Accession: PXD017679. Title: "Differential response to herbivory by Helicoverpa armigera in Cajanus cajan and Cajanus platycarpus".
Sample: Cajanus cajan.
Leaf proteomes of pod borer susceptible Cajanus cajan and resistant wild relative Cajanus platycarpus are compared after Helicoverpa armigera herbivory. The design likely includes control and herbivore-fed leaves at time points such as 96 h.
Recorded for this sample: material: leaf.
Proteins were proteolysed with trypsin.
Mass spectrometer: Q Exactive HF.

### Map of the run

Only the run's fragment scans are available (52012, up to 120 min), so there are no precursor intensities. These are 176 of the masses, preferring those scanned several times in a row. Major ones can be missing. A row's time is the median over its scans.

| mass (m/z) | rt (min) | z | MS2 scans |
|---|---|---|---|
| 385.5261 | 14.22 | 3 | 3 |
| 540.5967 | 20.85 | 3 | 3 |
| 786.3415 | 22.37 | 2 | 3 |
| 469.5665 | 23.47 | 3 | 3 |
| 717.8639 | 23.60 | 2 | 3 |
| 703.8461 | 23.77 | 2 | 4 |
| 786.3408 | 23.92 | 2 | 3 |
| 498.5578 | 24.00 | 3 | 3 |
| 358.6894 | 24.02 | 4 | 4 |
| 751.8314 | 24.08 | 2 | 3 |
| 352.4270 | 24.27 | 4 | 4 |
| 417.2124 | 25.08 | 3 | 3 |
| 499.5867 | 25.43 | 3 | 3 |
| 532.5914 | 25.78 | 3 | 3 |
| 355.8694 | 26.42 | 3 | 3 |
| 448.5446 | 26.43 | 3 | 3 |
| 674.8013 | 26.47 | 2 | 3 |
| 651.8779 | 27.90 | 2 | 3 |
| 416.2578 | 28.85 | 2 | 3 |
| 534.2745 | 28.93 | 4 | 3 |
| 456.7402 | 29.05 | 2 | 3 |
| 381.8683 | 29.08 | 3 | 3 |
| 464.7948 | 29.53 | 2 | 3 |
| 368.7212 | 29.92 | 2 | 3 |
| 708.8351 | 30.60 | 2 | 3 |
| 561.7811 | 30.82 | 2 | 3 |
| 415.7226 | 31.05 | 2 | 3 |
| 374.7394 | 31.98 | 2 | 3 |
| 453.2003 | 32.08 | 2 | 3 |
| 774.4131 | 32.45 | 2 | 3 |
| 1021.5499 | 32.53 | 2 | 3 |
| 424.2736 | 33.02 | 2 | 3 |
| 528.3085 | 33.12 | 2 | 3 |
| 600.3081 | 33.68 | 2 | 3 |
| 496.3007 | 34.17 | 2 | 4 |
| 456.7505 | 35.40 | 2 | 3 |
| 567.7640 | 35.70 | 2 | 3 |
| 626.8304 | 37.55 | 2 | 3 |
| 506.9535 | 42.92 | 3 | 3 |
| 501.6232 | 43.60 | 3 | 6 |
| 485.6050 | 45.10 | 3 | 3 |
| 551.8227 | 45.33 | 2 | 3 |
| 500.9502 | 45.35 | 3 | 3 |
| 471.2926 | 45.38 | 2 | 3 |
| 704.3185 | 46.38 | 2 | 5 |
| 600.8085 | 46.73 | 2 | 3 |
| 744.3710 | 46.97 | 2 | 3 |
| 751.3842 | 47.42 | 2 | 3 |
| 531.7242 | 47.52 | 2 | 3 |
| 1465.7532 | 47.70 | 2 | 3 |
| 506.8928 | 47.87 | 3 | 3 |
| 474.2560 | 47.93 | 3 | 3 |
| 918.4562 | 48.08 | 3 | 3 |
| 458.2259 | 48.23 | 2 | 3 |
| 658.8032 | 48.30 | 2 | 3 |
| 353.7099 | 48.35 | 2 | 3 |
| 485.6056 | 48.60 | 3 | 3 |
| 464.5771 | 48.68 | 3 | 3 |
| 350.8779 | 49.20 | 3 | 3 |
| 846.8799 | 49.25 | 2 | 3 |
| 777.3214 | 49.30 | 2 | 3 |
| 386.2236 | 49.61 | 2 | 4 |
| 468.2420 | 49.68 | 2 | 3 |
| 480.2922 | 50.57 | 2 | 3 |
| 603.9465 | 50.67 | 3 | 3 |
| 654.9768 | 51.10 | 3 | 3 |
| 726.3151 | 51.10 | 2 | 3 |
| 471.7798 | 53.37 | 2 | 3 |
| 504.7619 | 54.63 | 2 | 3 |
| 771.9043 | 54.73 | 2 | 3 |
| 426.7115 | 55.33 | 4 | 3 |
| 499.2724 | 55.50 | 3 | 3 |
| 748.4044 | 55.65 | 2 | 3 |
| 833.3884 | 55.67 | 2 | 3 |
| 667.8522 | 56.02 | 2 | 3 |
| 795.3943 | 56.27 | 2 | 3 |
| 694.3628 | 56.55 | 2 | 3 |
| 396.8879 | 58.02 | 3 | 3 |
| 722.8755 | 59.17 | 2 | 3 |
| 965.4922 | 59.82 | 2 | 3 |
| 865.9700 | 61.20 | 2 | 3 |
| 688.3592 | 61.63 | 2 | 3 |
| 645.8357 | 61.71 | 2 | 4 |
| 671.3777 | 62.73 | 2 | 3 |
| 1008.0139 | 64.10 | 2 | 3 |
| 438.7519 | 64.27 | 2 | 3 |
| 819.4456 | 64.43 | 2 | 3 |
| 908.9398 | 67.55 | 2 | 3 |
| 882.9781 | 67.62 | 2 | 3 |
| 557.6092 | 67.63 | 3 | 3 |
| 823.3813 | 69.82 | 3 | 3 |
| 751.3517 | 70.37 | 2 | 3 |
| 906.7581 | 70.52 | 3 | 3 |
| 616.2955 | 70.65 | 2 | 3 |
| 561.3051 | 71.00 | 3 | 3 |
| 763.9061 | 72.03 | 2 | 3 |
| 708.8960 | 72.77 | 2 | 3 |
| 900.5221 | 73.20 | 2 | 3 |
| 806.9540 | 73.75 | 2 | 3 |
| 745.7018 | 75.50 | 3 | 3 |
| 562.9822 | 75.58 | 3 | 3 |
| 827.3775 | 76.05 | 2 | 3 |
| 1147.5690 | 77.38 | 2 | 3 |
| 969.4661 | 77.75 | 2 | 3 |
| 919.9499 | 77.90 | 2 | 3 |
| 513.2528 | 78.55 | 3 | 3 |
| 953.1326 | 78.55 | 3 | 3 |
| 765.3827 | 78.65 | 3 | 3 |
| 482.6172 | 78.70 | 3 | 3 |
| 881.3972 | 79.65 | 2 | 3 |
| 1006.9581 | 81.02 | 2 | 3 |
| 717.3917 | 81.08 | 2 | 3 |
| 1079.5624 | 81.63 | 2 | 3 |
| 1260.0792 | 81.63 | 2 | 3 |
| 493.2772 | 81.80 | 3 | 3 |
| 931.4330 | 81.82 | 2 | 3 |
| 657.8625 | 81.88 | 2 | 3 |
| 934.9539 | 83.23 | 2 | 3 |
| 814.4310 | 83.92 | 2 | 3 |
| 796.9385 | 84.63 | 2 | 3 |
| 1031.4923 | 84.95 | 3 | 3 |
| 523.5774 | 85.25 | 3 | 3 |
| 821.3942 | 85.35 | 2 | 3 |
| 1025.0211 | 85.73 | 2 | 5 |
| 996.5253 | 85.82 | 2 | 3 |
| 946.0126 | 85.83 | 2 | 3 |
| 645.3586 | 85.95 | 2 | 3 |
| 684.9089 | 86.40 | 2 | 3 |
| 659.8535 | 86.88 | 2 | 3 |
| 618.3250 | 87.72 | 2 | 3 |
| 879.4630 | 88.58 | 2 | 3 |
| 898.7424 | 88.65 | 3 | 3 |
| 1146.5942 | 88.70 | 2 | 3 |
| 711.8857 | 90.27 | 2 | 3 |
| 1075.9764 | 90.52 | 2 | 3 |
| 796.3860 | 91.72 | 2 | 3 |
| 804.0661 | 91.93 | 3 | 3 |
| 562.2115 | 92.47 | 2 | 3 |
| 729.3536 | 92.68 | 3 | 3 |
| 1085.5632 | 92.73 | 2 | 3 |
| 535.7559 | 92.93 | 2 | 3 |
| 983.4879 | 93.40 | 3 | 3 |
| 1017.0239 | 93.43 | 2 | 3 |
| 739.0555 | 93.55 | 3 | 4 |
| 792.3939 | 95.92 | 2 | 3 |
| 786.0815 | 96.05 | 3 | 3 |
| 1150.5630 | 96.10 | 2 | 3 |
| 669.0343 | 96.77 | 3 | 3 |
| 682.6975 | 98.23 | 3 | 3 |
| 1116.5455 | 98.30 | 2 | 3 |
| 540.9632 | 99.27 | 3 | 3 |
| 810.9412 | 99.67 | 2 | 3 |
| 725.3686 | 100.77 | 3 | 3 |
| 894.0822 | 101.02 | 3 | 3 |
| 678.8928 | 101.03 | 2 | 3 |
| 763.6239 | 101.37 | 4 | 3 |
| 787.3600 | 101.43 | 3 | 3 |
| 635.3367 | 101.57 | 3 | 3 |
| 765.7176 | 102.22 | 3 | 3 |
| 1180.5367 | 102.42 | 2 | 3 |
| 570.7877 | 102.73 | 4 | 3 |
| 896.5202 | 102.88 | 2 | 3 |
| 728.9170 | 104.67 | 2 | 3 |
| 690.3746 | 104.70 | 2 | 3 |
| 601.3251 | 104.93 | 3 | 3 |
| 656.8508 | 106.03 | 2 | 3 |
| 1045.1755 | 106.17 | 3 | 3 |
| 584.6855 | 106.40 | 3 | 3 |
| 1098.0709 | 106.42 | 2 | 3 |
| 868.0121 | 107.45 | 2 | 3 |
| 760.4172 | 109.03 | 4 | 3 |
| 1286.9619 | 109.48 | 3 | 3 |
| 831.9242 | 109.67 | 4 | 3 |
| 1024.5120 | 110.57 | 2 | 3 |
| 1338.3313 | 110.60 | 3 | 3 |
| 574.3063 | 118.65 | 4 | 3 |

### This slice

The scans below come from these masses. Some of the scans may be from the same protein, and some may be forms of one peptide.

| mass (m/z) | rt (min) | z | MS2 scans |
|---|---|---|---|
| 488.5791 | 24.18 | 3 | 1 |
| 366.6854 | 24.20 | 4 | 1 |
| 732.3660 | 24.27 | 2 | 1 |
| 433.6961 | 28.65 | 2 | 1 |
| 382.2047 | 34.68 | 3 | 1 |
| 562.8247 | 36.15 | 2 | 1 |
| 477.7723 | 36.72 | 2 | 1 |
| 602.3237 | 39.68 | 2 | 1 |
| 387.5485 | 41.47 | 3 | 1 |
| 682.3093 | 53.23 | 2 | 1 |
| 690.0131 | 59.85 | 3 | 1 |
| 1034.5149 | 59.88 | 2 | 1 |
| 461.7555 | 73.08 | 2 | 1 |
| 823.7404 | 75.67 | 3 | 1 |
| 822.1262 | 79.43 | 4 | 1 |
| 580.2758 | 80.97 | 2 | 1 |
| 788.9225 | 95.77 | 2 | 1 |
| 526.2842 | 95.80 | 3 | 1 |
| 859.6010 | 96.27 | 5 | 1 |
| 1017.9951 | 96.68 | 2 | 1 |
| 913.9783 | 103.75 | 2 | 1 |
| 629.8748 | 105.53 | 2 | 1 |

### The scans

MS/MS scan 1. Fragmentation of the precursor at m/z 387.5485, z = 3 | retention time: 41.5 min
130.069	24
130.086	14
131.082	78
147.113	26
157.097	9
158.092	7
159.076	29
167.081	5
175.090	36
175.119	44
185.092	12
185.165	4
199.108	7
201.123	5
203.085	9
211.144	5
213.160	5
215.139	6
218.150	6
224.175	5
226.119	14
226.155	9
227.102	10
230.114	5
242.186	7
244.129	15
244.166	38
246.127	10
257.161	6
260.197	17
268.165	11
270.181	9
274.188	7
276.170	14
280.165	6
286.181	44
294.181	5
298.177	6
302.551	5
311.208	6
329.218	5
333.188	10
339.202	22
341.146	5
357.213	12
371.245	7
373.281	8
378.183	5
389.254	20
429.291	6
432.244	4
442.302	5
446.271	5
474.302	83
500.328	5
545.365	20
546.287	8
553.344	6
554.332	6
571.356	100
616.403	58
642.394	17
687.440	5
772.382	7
Proposed peptide: FKIPENSTPK
Estimated probability: 0.90
Lower-ranked matches: none in contention
Protein: Glutamate decarboxylase (KK1_027024, A0A151S8L9)
What each peak is: y1-NH3 (130.086); y1 (147.113); y2-H2O (226.155); y2 (244.166); b2 (276.170); b3-H2O (371.245); y7-NH3++ (378.183); b3 (389.254); y4 (432.244); y5 (546.287); y7 (772.382)

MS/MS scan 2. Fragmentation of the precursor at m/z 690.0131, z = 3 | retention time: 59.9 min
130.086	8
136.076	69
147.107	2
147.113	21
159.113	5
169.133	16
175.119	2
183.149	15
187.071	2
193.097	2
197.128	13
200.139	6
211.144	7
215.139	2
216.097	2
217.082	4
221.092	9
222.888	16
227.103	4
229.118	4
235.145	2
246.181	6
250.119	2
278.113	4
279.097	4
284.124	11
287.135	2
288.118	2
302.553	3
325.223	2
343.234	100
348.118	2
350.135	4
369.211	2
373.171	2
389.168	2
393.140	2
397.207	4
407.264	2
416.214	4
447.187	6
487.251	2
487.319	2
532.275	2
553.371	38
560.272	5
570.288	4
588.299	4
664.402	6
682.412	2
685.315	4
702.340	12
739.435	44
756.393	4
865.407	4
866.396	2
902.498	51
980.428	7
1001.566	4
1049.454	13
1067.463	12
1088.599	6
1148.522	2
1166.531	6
Proposed peptide: AKSEATNYDSVYGEPIPVK
Estimated probability: 0.99
Lower-ranked matches: none in contention
Protein: Proteasome subunit alpha type (KK1_002242, A0A151SML4)
What each peak is: y1-NH3 (130.086); immonium Y (136.076); y1 (147.113); int. PV-CO (169.133); int. PI-CO (183.149); int. GE (187.071); int. YG-CO (193.097); int. PV (197.128); b2 (200.139); int. PI (211.144); int. TN (216.097); int. SE (217.082); int. YG (221.092); int. EP (227.103); y2 (246.181); int. NY-CO (250.119); int. NY (278.113); int. YD (279.097); int. GEP (284.124); int. ATN (287.135); int. SEA (288.118); y3-H2O (325.223); y3 (343.234); int. YGE (350.135); int. SEAT (389.168); int. NYD (393.140); int. GEPI (397.207); int. PIPV (407.264); b4 (416.214); int. YGEP (447.187); b5 (487.251); y5 (553.371); b6-H2O (570.288); b6 (588.299); y6-H2O (664.402); y6 (682.412); b7-NH3 (685.315); b7 (702.340); y7 (739.435); b8 (865.407); y8 (902.498); b9 (980.428); y9 (1001.566); b10-H2O (1049.454); b10 (1067.463); y10 (1088.599); b11-H2O (1148.522); b11 (1166.531)

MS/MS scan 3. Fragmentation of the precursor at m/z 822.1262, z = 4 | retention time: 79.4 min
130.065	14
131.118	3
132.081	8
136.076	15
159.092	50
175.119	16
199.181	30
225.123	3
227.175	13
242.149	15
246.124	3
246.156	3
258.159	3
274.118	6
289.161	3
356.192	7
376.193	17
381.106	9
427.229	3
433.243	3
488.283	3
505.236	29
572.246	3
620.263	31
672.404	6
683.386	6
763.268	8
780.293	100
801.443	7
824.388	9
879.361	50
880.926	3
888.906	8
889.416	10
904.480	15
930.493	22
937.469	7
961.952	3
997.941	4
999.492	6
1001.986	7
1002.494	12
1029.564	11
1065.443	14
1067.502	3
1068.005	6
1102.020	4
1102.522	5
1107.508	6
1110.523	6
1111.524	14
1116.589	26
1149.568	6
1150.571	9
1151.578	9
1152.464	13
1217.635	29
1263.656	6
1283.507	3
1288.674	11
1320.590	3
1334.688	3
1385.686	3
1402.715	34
Proposed peptide: IIYGVHDEAKDKDFELEMSWVC[Carbamidomethyl]DESNR
Estimated probability: 0.99
Lower-ranked matches: none in contention
Protein: Proteasome subunit alpha type (KK1_002242, A0A151SML4)
What each peak is: immonium Y (136.076); immonium W (159.092); y1 (175.119); a2 (199.181); b2 (227.175); int. SW-CO (246.124); int. SW (274.118); y2 (289.161); y3 (376.193); int. IYGV (433.243); y4 (505.236); y5 (620.263); b6 (683.386); y6-NH3 (763.268); y6 (780.293); y7 (879.361); b15++ (880.926); b22+++ (889.416); b16++ (937.469); b17++ (1001.986); b17++ isotope (1002.494); y8 (1065.443); b18++ (1067.502); b18++ isotope (1068.005); b19-H2O++ (1102.020); b19-NH3++ (1102.522); y9 (1152.464); y10 (1283.507)

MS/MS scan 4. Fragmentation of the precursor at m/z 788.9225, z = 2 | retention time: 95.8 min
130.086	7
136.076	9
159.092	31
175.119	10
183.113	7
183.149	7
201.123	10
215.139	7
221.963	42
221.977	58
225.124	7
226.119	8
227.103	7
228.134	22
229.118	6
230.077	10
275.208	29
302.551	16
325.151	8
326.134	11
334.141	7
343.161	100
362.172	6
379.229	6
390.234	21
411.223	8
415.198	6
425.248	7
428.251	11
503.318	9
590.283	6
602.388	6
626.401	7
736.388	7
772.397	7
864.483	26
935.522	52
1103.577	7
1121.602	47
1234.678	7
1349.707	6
Proposed peptide: LNDLWAFDVLDKK
Estimated probability: 0.99
Lower-ranked matches: none in contention
Protein: Nitrile-specifier protein 5 (KK1_041683, A0A151R3V5)
What each peak is: y1-NH3 (130.086); immonium W (159.092); int. DL-CO (201.123); b2 (228.134); int. DL (229.118); int. ND (230.077); y2 (275.208); b3-H2O (325.151); b3-NH3 (326.134); int. AFD (334.141); b3 (343.161); int. FDV (362.172); y3 (390.234); int. DLW (415.198); y4 (503.318); y5 (602.388); y7 (864.483); y8 (935.522); y9 (1121.602); y10 (1234.678); y11 (1349.707)

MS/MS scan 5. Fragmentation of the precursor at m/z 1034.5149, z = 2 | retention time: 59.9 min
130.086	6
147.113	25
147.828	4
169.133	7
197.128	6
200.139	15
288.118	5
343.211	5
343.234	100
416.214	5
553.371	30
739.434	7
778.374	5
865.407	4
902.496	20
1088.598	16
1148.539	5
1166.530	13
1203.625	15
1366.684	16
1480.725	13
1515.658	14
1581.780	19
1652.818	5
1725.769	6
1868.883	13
Same neutral mass as scan 2, at another charge and at about the same time. Recurring here: that scan's b8, b11, y1, y3, y5, y7, y8 and y10.
Proposed peptide: AKSEATNYDSVYGEPIPVK
Estimated probability: 0.99
Lower-ranked matches: none in contention
Protein: Proteasome subunit alpha type (KK1_002242, A0A151SML4)
What each peak is: y1-NH3 (130.086); y1 (147.113); int. PV-CO (169.133); int. PV (197.128); b2 (200.139); int. SEA (288.118); y3 (343.234); b4 (416.214); y5 (553.371); y7 (739.434); b8 (865.407); y8 (902.496); y10 (1088.598); b11 (1166.530); y11 (1203.625); y12 (1366.684); y13 (1480.725); b14 (1515.658); y14 (1581.780); y15 (1652.818); y17 (1868.883)

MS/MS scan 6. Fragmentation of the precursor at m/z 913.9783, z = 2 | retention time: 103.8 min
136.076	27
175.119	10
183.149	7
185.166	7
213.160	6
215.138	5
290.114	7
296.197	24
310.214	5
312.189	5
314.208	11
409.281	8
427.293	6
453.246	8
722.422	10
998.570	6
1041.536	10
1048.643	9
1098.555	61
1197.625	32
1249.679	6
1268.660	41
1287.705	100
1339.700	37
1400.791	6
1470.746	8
Proposed peptide: VGVTMAAVGETIYVFGGR
Estimated probability: 0.90
Lower-ranked matches: none in contention
Protein: Nitrile-specifier protein 5 (KK1_041683, A0A151R3V5)
What each peak is: immonium Y (136.076); y1 (175.119); int. TI (215.138); y9 (1041.536); y10 (1098.555); y11 (1197.625); y12 (1268.660); y13 (1339.700); y14 (1470.746)

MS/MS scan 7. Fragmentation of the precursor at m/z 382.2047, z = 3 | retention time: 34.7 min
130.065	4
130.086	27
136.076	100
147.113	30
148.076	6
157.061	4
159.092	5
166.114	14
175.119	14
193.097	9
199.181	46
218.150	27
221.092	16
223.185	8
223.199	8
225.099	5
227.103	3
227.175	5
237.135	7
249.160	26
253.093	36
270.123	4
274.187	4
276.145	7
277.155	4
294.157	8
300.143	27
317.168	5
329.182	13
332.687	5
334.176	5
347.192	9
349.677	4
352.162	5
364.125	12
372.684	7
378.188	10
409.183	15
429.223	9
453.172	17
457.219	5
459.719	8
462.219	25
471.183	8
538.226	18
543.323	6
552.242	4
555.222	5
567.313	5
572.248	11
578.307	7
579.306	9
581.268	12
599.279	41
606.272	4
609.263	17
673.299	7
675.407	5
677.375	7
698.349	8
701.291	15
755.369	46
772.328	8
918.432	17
Proposed peptide: IIYGVHDEAK
Estimated probability: 0.99
Lower-ranked matches: none in contention
Protein: Proteasome subunit alpha type (KK1_002242, A0A151SML4)
What each peak is: y1-NH3 (130.086); immonium Y (136.076); y1 (147.113); int. YG-CO (193.097); a2 (199.181); y2 (218.150); int. YG (221.092); int. HD-CO (225.099); b2 (227.175); int. VH (237.135); int. IY-CO (249.160); int. HD (253.093); int. IY (277.155); int. GVH (294.157); y5++ (300.143); y3-H2O (329.182); int. IYG (334.176); y3 (347.192); y6++ (349.677); int. VHD (352.162); y7++ (378.188); int. GVHD (409.183); int. HDEA (453.172); int. YGVH (457.219); y8++ (459.719); y4 (462.219); y5-H2O (581.268); y5 (599.279); y6 (698.349); y7 (755.369); y8 (918.432)

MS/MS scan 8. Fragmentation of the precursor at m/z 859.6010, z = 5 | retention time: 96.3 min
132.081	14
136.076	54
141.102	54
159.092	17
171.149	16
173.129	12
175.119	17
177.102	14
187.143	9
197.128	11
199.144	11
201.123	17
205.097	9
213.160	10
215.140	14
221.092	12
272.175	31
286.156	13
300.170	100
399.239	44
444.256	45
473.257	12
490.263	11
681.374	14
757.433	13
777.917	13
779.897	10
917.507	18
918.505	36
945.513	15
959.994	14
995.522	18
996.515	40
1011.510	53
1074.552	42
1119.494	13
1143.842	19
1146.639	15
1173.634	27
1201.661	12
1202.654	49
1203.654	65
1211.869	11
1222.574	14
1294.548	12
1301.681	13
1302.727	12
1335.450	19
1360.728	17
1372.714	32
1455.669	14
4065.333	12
Proposed peptide: IWVVYGFAGEEMDDVHC[Carbamidomethyl]FDPAHGTWAQVETSGQKPTAR with an M+2 precursor
Estimated probability: 0.90
Lower-ranked matches: none in contention
Protein: Nitrile-specifier protein 5 (KK1_041683, A0A151R3V5)
What each peak is: immonium Y (136.076); immonium W (159.092); int. VV-CO (171.149); y1 (175.119); int. GF-CO (177.102); int. VV (199.144); int. GF (205.097); int. YG (221.092); a2 (272.175); int. WV (286.156); b2 (300.170); b3 (399.239); y4 (444.256); y9++ (473.257); y7 (757.433); y14++ (779.897); y9 (945.513); y19++ (1011.510); y10 (1074.552); y30+++ (1119.494); y22++ (1222.574); y12 (1301.681); y13 (1372.714); y26++ (1455.669)

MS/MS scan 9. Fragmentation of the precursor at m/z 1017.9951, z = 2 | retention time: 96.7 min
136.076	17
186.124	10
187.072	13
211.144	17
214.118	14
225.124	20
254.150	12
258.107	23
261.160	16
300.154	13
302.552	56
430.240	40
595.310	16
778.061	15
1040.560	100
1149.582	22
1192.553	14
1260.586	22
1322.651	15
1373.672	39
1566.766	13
Proposed peptide: DAAYQIINDELMLDGTPR
Estimated probability: 0.90
Lower-ranked matches: none in contention
Protein: Glutamate decarboxylase (KK1_027024, A0A151S8L9)
What each peak is: immonium Y (136.076); b2 (187.072); b3 (258.107); y4 (430.240); y11 (1260.586); y12 (1373.672)

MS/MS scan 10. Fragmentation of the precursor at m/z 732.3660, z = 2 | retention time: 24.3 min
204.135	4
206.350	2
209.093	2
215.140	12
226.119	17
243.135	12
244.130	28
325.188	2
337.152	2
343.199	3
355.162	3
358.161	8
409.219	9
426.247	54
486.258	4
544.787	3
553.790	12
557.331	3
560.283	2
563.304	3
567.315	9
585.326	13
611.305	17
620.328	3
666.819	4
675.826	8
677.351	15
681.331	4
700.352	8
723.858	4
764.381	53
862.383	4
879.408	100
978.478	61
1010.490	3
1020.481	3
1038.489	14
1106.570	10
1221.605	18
Proposed peptide: LEDKVDSGGHPGPR
Estimated probability: 0.99
Lower-ranked matches: none in contention
Protein: Nitrile-specifier protein 5 (KK1_041683, A0A151R3V5)
What each peak is: a2 (215.140); b2 (243.135); int. DK (244.130); int. DKV (343.199); b3 (358.161); y4-NH3 (409.219); y4 (426.247); b4 (486.258); y11-H2O++ (544.787); y11++ (553.790); a5 (557.331); y5 (563.304); b5-H2O (567.315); b5 (585.326); y12++ (611.305); y6 (620.328); y13-H2O++ (666.819); y13++ (675.826); y7 (677.351); b6 (700.352); parent-NH3++ (723.858); y8 (764.381); y9-NH3 (862.383); y9 (879.408); y10 (978.478); a10 (1010.490); b10-H2O (1020.481); b10 (1038.489); y11 (1106.570); y12 (1221.605)

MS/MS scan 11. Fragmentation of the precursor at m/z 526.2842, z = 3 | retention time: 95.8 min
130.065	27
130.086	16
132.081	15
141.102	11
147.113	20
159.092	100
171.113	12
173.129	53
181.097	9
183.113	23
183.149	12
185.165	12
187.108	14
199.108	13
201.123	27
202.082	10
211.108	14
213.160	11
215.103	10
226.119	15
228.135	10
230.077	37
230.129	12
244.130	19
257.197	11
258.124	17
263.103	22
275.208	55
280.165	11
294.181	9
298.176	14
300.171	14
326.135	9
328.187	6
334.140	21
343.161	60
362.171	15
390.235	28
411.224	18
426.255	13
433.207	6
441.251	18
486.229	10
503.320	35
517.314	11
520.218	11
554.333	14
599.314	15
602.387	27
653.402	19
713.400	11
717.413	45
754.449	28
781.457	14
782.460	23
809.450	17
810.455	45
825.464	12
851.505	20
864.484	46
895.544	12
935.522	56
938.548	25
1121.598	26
Same neutral mass as scan 4, in a different charge state and at about the same time. Shared peaks include scan 4's b3, y2, y3, y4, y5, y7, y8 and y9.
Proposed peptide: LNDLWAFDVLDKK
Estimated probability: 0.99
Lower-ranked matches: none in contention
Protein: Nitrile-specifier protein 5 (KK1_041683, A0A151R3V5)
What each peak is: y1-NH3 (130.086); y1 (147.113); immonium W (159.092); int. VL-CO (185.165); y3-NH3++ (187.108); int. ND-CO (202.082); b2-NH3 (211.108); int. VL (213.160); int. DV (215.103); b2 (228.135); int. ND (230.077); int. WA-CO (230.129); int. DK (244.130); y2-H2O (257.197); int. WA (258.124); int. FD (263.103); y2 (275.208); int. LW (300.171); b3-NH3 (326.135); int. DVL (328.187); int. AFD (334.140); b3 (343.161); int. FDV (362.171); y3 (390.235); int. AFDV (433.207); y4 (503.320); int. WAFD (520.218); y5 (602.387); y6 (717.413); y7 (864.484); y8 (935.522); y9 (1121.598)

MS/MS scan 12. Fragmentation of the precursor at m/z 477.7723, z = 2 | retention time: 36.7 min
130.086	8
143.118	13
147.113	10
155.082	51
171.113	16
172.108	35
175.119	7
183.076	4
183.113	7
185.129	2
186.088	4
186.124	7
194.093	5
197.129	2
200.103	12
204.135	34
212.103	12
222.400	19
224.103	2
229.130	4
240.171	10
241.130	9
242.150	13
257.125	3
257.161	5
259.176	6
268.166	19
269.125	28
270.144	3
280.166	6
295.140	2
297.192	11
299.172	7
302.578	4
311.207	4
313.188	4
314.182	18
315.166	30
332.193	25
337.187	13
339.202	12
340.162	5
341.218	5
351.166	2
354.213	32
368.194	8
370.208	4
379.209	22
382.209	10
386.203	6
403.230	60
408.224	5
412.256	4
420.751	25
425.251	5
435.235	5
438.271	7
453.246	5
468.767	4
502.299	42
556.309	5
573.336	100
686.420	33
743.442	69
Proposed peptide: GGPGLAVAQGK
Estimated probability: 0.99
Lower-ranked matches: none in contention
Protein: Nitrile-specifier protein 5 (KK1_041683, A0A151R3V5)
What each peak is: y1-NH3 (130.086); int. GL-CO (143.118); y1 (147.113); int. GP (155.082); int. GL (171.113); int. AQ-CO (172.108); int. LA (185.129); int. QG (186.088); y2-H2O (186.124); b3-H2O (194.093); int. AQ (200.103); y2 (204.135); b3 (212.103); a4 (241.130); int. GLA (242.150); int. AQG (257.125); int. PGL (268.166); b4 (269.125); int. VAQ (299.172); y3-H2O (314.182); y3-NH3 (315.166); y3 (332.193); int. PGLA (339.202); int. GLAV (341.218); a5 (354.213); int. AVAQ (370.208); b5 (382.209); y4-NH3 (386.203); y4 (403.230); y9++ (420.751); a6 (425.251); b6-H2O (435.235); int. PGLAV (438.271); b6 (453.246); parent-H2O++ (468.767); y5 (502.299); y6-NH3 (556.309); y6 (573.336); y7 (686.420); y8 (743.442)

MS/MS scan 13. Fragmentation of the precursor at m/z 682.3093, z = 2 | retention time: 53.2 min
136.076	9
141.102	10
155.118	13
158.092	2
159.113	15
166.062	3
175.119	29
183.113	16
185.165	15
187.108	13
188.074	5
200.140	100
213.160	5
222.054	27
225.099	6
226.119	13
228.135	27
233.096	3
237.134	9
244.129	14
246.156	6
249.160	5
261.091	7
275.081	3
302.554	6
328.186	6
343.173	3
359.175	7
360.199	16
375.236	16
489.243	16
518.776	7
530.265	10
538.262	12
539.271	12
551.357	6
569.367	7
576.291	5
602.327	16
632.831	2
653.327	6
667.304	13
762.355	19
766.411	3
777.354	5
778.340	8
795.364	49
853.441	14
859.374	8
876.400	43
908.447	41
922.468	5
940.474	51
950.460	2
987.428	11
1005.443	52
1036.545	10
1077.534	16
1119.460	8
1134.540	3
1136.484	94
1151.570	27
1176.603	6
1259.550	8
Proposed peptide: NIMENC[Carbamidomethyl]LENAR
Estimated probability: 0.99
Lower-ranked matches: none in contention
Protein: Glutamate decarboxylase (KK1_027024, A0A151S8L9)
What each peak is: y1-NH3 (158.092); y1 (175.119); a2 (200.140); b2 (228.135); int. ME-CO (233.096); y2 (246.156); int. ME (261.091); int. NC[Carbamidomethyl] (275.081); y3-NH3 (343.173); b3 (359.175); y3 (360.199); y4 (489.243); y5 (602.327); y6 (762.355); y7-NH3 (859.374); y7 (876.400); y8-H2O (987.428); y8 (1005.443); y9-NH3 (1119.460); y9 (1136.484)

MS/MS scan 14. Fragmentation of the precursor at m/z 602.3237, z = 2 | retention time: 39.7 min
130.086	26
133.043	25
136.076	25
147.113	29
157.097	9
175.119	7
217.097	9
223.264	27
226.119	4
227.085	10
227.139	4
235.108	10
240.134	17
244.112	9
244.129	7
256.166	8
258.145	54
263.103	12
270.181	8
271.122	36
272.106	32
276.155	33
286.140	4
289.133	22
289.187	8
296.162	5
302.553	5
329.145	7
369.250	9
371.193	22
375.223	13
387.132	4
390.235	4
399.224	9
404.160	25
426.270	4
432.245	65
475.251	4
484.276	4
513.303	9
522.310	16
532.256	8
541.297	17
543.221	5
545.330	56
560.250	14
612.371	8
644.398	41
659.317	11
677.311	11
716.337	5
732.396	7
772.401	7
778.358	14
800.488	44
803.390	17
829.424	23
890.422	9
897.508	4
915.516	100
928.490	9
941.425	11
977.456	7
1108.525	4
Proposed peptide: C[Carbamidomethyl]KDGVVLGVEK
Estimated probability: 0.99
Lower-ranked matches: none in contention
Protein: Proteasome subunit alpha type (KK1_002242, A0A151SML4)
What each peak is: y1-NH3 (130.086); a1 (133.043); y1 (147.113); int. GV (157.097); int. KD (244.129); int. GVV (256.166); y2-H2O (258.145); int. VLG (270.181); b2-H2O (271.122); b2-NH3 (272.106); y2 (276.155); int. GVE (286.140); b2 (289.133); int. GVVL (369.250); int. DGVV (371.193); y3 (375.223); b3-NH3 (387.132); int. LGVE (399.224); b3 (404.160); y4 (432.245); y10-H2O++ (513.303); y10++ (522.310); a5 (532.256); b5-NH3 (543.221); y5 (545.330); b5 (560.250); y6 (644.398); b6 (659.317); b7 (772.401); y8 (800.488); b8 (829.424); y9-H2O (897.508); y9 (915.516); b9 (928.490)
Likely interfering peptide: FDYTSDADAAK/2 at m/z 602.26, with b2 (263.103); y3 (289.187); y5 (475.251); y7 (677.311); y8 (778.358); y9 (941.425)

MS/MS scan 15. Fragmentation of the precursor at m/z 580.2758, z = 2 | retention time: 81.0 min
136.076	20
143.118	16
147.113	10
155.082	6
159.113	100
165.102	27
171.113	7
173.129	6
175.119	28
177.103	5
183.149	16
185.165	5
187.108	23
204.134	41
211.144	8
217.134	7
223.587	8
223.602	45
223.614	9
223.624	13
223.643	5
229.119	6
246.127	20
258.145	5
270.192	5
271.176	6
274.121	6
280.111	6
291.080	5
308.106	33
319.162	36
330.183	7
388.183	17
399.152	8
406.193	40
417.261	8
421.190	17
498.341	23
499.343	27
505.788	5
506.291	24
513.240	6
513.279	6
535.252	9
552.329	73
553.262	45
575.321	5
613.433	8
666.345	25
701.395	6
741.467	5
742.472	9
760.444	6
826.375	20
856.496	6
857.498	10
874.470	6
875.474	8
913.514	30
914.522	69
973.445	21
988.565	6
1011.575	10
Proposed peptide: SVFC[Carbamidomethyl]IFSN[Deamidated]GK
Estimated probability: 0.99
Lower-ranked matches: none in contention
Protein: Nitrile-specifier protein 5 (KK1_041683, A0A151R3V5)
What each peak is: y1 (147.113); a2 (159.113); b2 (187.108); y2 (204.134); y3 (319.162); y4-H2O (388.183); y4 (406.193); int. FC[Carbamidomethyl]I (421.190); y5-H2O (535.252); y5 (553.262); y6 (666.345); y7 (826.375); y8 (973.445)

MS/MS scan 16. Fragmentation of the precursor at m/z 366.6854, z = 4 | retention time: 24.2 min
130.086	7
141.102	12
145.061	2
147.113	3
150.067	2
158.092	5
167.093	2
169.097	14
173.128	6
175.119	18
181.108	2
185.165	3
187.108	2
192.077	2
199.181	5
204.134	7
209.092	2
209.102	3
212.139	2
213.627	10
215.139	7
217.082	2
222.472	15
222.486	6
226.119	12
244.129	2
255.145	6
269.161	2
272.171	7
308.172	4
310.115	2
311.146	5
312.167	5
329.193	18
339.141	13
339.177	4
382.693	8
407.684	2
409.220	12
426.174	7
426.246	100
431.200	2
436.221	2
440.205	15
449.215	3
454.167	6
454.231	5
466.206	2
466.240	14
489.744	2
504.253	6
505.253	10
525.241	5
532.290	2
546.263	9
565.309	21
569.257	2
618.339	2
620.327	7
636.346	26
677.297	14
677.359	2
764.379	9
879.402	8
Same neutral mass as scan 10, in a different charge state and at about the same time. Recurring here: that scan's y4, y6, y8 and y9.
Proposed peptide: LEDKVDSGGHPGPR
Estimated probability: 0.99
Lower-ranked matches: none in contention
Protein: Nitrile-specifier protein 5 (KK1_041683, A0A151R3V5)
What each peak is: int. SG (145.061); y1-NH3 (158.092); y1 (175.119); y4++ (213.627); a2 (215.139); int. DK (244.129); y2-NH3 (255.145); y2 (272.171); y3-NH3 (312.167); y3 (329.193); int. SGGH (339.141); y7++ (339.177); y8++ (382.693); y4-NH3 (409.220); y4 (426.246); y9-H2O++ (431.200); y9++ (440.205); y10++ (489.744); y6 (620.327); y8 (764.379); y9 (879.402)

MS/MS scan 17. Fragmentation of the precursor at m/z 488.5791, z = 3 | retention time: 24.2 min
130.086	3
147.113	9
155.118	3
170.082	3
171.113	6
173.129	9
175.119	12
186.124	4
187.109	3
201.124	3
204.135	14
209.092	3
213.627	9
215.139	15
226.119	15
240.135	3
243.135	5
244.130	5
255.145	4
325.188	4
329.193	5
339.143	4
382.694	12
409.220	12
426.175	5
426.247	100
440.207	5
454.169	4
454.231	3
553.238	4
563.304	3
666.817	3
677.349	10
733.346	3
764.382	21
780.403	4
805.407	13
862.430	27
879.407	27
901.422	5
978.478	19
The same neutral mass as scan 10, in a different charge state and at about the same time. The peaks in common include scan 10's b2, y4, y5, y7, y8, y9 and y10.
Proposed peptide: LEDKVDSGGHPGPR
Estimated probability: 0.99
Lower-ranked matches: none in contention
Protein: Nitrile-specifier protein 5 (KK1_041683, A0A151R3V5)
What each peak is: y1 (175.119); y4++ (213.627); a2 (215.139); b2 (243.135); int. DK (244.130); y2-NH3 (255.145); y3 (329.193); int. SGGH (339.143); y8++ (382.694); y4-NH3 (409.220); y4 (426.247); y9++ (440.207); y5 (563.304); y13-H2O++ (666.817); y7 (677.349); y8 (764.382); y9 (879.407); b9 (901.422); y10 (978.478)

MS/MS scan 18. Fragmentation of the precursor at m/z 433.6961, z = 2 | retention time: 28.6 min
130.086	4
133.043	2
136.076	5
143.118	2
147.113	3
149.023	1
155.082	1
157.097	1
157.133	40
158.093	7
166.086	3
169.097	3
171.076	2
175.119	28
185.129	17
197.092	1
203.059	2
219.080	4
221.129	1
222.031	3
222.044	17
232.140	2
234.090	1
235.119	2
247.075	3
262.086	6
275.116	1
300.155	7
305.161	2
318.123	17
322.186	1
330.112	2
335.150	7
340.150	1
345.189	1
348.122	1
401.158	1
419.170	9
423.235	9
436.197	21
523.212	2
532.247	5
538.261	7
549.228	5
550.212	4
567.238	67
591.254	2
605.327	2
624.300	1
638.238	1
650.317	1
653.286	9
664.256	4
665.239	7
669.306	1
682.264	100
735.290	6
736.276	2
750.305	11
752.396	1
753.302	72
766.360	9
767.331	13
Proposed peptide: LADMTC[Carbamidomethyl]R
Estimated probability: 0.99
Lower-ranked matches: none in contention
Protein: Proteasome subunit alpha type (KK1_002242, A0A151SML4)
What each peak is: immonium C(cam) (133.043); a2 (157.133); y1-NH3 (158.093); y1 (175.119); b2 (185.129); int. DM-CO (219.080); int. TC[Carbamidomethyl]-CO (234.090); int. DM (247.075); int. TC[Carbamidomethyl] (262.086); y4-H2O++ (275.116); b3 (300.155); y2-NH3 (318.123); int. DMT-H2O (330.112); y2 (335.150); int. DMT (348.122); y3-NH3 (419.170); y3 (436.197); b5 (532.247); y4-H2O (549.228); y4-NH3 (550.212); y4 (567.238); y5-H2O (664.256); y5-NH3 (665.239); y5 (682.264); y6-H2O (735.290); y6-NH3 (736.276); y6 (753.302)

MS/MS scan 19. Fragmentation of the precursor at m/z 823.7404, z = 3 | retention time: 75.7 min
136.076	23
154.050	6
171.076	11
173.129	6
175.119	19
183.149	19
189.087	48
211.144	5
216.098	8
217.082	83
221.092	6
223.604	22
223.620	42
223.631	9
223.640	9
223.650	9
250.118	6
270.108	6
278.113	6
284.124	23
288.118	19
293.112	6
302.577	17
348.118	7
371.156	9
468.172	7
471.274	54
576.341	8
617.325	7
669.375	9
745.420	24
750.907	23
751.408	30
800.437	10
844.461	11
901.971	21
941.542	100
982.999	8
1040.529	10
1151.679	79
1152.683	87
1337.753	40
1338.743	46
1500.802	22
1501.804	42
Proposed peptide: SEATNYDSVYGEPIPVKELAER with an M+2 precursor
Estimated probability: 0.99
Lower-ranked matches: none in contention
Protein: Proteasome subunit alpha type (KK1_002242, A0A151SML4)
What each peak is: immonium Y (136.076); y1 (175.119); int. PI-CO (183.149); a2 (189.087); int. PI (211.144); int. TN (216.098); b2 (217.082); int. YG (221.092); int. NY-CO (250.118); b3-H2O (270.108); int. NY (278.113); int. GEP (284.124); b3 (288.118); b4-H2O (371.156); y8++ (471.274); y10++ (576.341); y5 (617.325); y12++ (669.375); y6 (745.420); y13++ (750.907); y13++ isotope (751.408); y14++ (800.437); y8 (941.542); y17++ (982.999); y10 (1151.679); y10 isotope (1152.683); y12 (1337.753); y13 (1500.802); y13 isotope (1501.804)

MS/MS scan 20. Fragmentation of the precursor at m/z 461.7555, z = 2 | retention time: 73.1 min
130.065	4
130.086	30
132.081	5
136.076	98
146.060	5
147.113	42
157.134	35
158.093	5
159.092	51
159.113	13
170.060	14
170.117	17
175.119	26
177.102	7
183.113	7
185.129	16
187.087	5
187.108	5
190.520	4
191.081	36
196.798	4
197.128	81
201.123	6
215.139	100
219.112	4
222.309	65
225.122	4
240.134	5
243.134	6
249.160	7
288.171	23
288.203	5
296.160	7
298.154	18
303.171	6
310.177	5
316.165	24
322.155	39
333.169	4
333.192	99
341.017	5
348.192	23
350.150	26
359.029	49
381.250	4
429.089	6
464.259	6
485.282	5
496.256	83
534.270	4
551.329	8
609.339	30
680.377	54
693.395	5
Proposed peptide: EIALYWK
Estimated probability: 0.95
Lower-ranked matches: none in contention
Protein: Glutamate decarboxylase (KK1_027024, A0A151S8L9)
What each peak is: y1-NH3 (130.086); immonium Y (136.076); y1 (147.113); int. IA-CO (157.134); immonium W (159.092); int. IA (185.129); a2 (215.139); b2-H2O (225.122); b2 (243.134); b3-H2O (296.160); y2-NH3 (316.165); int. YW-CO (322.155); y2 (333.192); int. ALY (348.192); int. YW (350.150); y3 (496.256); int. ALYW (534.270); y4 (609.339); y5 (680.377)

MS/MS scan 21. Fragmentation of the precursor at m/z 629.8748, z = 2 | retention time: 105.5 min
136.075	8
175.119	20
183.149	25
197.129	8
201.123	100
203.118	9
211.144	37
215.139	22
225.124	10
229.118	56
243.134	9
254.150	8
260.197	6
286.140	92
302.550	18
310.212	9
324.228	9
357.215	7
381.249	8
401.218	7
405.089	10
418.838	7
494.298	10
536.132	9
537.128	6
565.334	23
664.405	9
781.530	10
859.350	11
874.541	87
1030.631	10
Proposed peptide: DIGVPLVAFSLK
Estimated probability: 0.99
Lower-ranked matches: none in contention
Protein: Glutamate decarboxylase (KK1_027024, A0A151S8L9)
What each peak is: int. PL-CO (183.149); int. VP (197.129); a2 (201.123); int. PL (211.144); b2 (229.118); int. GVP (254.150); y2 (260.197); b3 (286.140); int. VPL (310.212); int. PLVA (381.249); y4 (494.298); y5 (565.334); y6 (664.405); y8 (874.541); y10 (1030.631)

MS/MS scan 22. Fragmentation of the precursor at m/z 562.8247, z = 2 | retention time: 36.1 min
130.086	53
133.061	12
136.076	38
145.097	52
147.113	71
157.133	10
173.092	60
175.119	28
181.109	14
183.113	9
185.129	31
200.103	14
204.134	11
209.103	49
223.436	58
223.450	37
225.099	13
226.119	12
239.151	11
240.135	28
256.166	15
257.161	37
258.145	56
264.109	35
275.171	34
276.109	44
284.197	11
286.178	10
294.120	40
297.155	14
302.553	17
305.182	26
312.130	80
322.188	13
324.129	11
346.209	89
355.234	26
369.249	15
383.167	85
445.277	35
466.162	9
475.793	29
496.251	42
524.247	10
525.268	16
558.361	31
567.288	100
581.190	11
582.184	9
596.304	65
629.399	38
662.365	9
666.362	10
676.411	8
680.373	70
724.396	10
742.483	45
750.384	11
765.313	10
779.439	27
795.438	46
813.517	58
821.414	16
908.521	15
Proposed peptide: SSHAIAIVAQK
Estimated probability: 0.99
Lower-ranked matches: none in contention
Protein: Nitrile-specifier protein 5 (KK1_041683, A0A151R3V5)
What each peak is: y1-NH3 (130.086); y1 (147.113); int. AI-CO (157.133); int. HA-CO (181.109); int. AI (185.129); int. AQ (200.103); int. HA (209.103); int. SH (225.099); int. AIA (256.166); y2-H2O (257.161); y2-NH3 (258.145); y2 (275.171); int. AIV (284.197); b3-H2O (294.120); b3 (312.130); int. HAI (322.188); y3 (346.209); int. AIVA (355.234); int. AIAI (369.249); b4 (383.167); y4 (445.277); y9++ (475.793); b5 (496.251); y5 (558.361); b6 (567.288); y6 (629.399); b7-H2O (662.365); b7 (680.373); y7 (742.483); b8 (779.439); y8 (813.517)

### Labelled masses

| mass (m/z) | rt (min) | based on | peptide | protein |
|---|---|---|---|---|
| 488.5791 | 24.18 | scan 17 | LEDKVDSGGHPGPR | Nitrile-specifier protein 5 (A0A151R3V5) |
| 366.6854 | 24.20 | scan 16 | LEDKVDSGGHPGPR | Nitrile-specifier protein 5 (A0A151R3V5) |
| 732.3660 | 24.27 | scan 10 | LEDKVDSGGHPGPR | Nitrile-specifier protein 5 (A0A151R3V5) |
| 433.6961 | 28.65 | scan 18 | LADMTC[Carbamidomethyl]R | Proteasome subunit alpha type (A0A151SML4) |
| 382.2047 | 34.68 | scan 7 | IIYGVHDEAK | Proteasome subunit alpha type (A0A151SML4) |
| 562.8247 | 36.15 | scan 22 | SSHAIAIVAQK | Nitrile-specifier protein 5 (A0A151R3V5) |
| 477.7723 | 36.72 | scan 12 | GGPGLAVAQGK | Nitrile-specifier protein 5 (A0A151R3V5) |
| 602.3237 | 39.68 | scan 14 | C[Carbamidomethyl]KDGVVLGVEK | Proteasome subunit alpha type (A0A151SML4) |
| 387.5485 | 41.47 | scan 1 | FKIPENSTPK | Glutamate decarboxylase (A0A151S8L9) |
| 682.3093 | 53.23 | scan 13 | NIMENC[Carbamidomethyl]LENAR | Glutamate decarboxylase (A0A151S8L9) |
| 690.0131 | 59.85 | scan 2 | AKSEATNYDSVYGEPIPVK | Proteasome subunit alpha type (A0A151SML4) |
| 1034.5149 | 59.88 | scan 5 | AKSEATNYDSVYGEPIPVK | Proteasome subunit alpha type (A0A151SML4) |
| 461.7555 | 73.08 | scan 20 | EIALYWK | Glutamate decarboxylase (A0A151S8L9) |
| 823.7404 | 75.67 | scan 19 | SEATNYDSVYGEPIPVKELAER with an M+2 precursor | Proteasome subunit alpha type (A0A151SML4) |
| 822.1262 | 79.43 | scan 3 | IIYGVHDEAKDKDFELEMSWVC[Carbamidomethyl]DESNR | Proteasome subunit alpha type (A0A151SML4) |
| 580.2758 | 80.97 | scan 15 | SVFC[Carbamidomethyl]IFSN[Deamidated]GK | Nitrile-specifier protein 5 (A0A151R3V5) |
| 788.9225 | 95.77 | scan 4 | LNDLWAFDVLDKK | Nitrile-specifier protein 5 (A0A151R3V5) |
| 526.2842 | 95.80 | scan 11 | LNDLWAFDVLDKK | Nitrile-specifier protein 5 (A0A151R3V5) |
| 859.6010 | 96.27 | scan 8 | IWVVYGFAGEEMDDVHC[Carbamidomethyl]FDPAHGTWAQVETSGQKPTAR with an M+2 precursor | Nitrile-specifier protein 5 (A0A151R3V5) |
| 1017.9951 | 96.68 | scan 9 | DAAYQIINDELMLDGTPR | Glutamate decarboxylase (A0A151S8L9) |
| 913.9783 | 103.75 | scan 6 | VGVTMAAVGETIYVFGGR | Nitrile-specifier protein 5 (A0A151R3V5) |
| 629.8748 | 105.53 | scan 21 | DIGVPLVAFSLK | Glutamate decarboxylase (A0A151S8L9) |

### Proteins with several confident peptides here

- Scans 1, 9, 13, 20 and 21: 5 peptides of Glutamate decarboxylase (KK1_027024, A0A151S8L9). These scans cover residues 33-60, 345-355, 373-384 and 482-488 of its 499 residues.
- Scans 2, 3, 5, 7, 14, 18 and 19: 6 peptides of Proteasome subunit alpha type (KK1_002242, A0A151SML4). These scans cover residues 42-52, 92-115, 181-187 and 196-222 of its 257 residues.
- Scans 4, 6, 8, 10, 11, 12, 15, 16, 17 and 22: 7 peptides of Nitrile-specifier protein 5 (KK1_041683, A0A151R3V5). These scans cover residues 29-39, 81-98, 155-167, 182-240 and 279-292 of its 335 residues.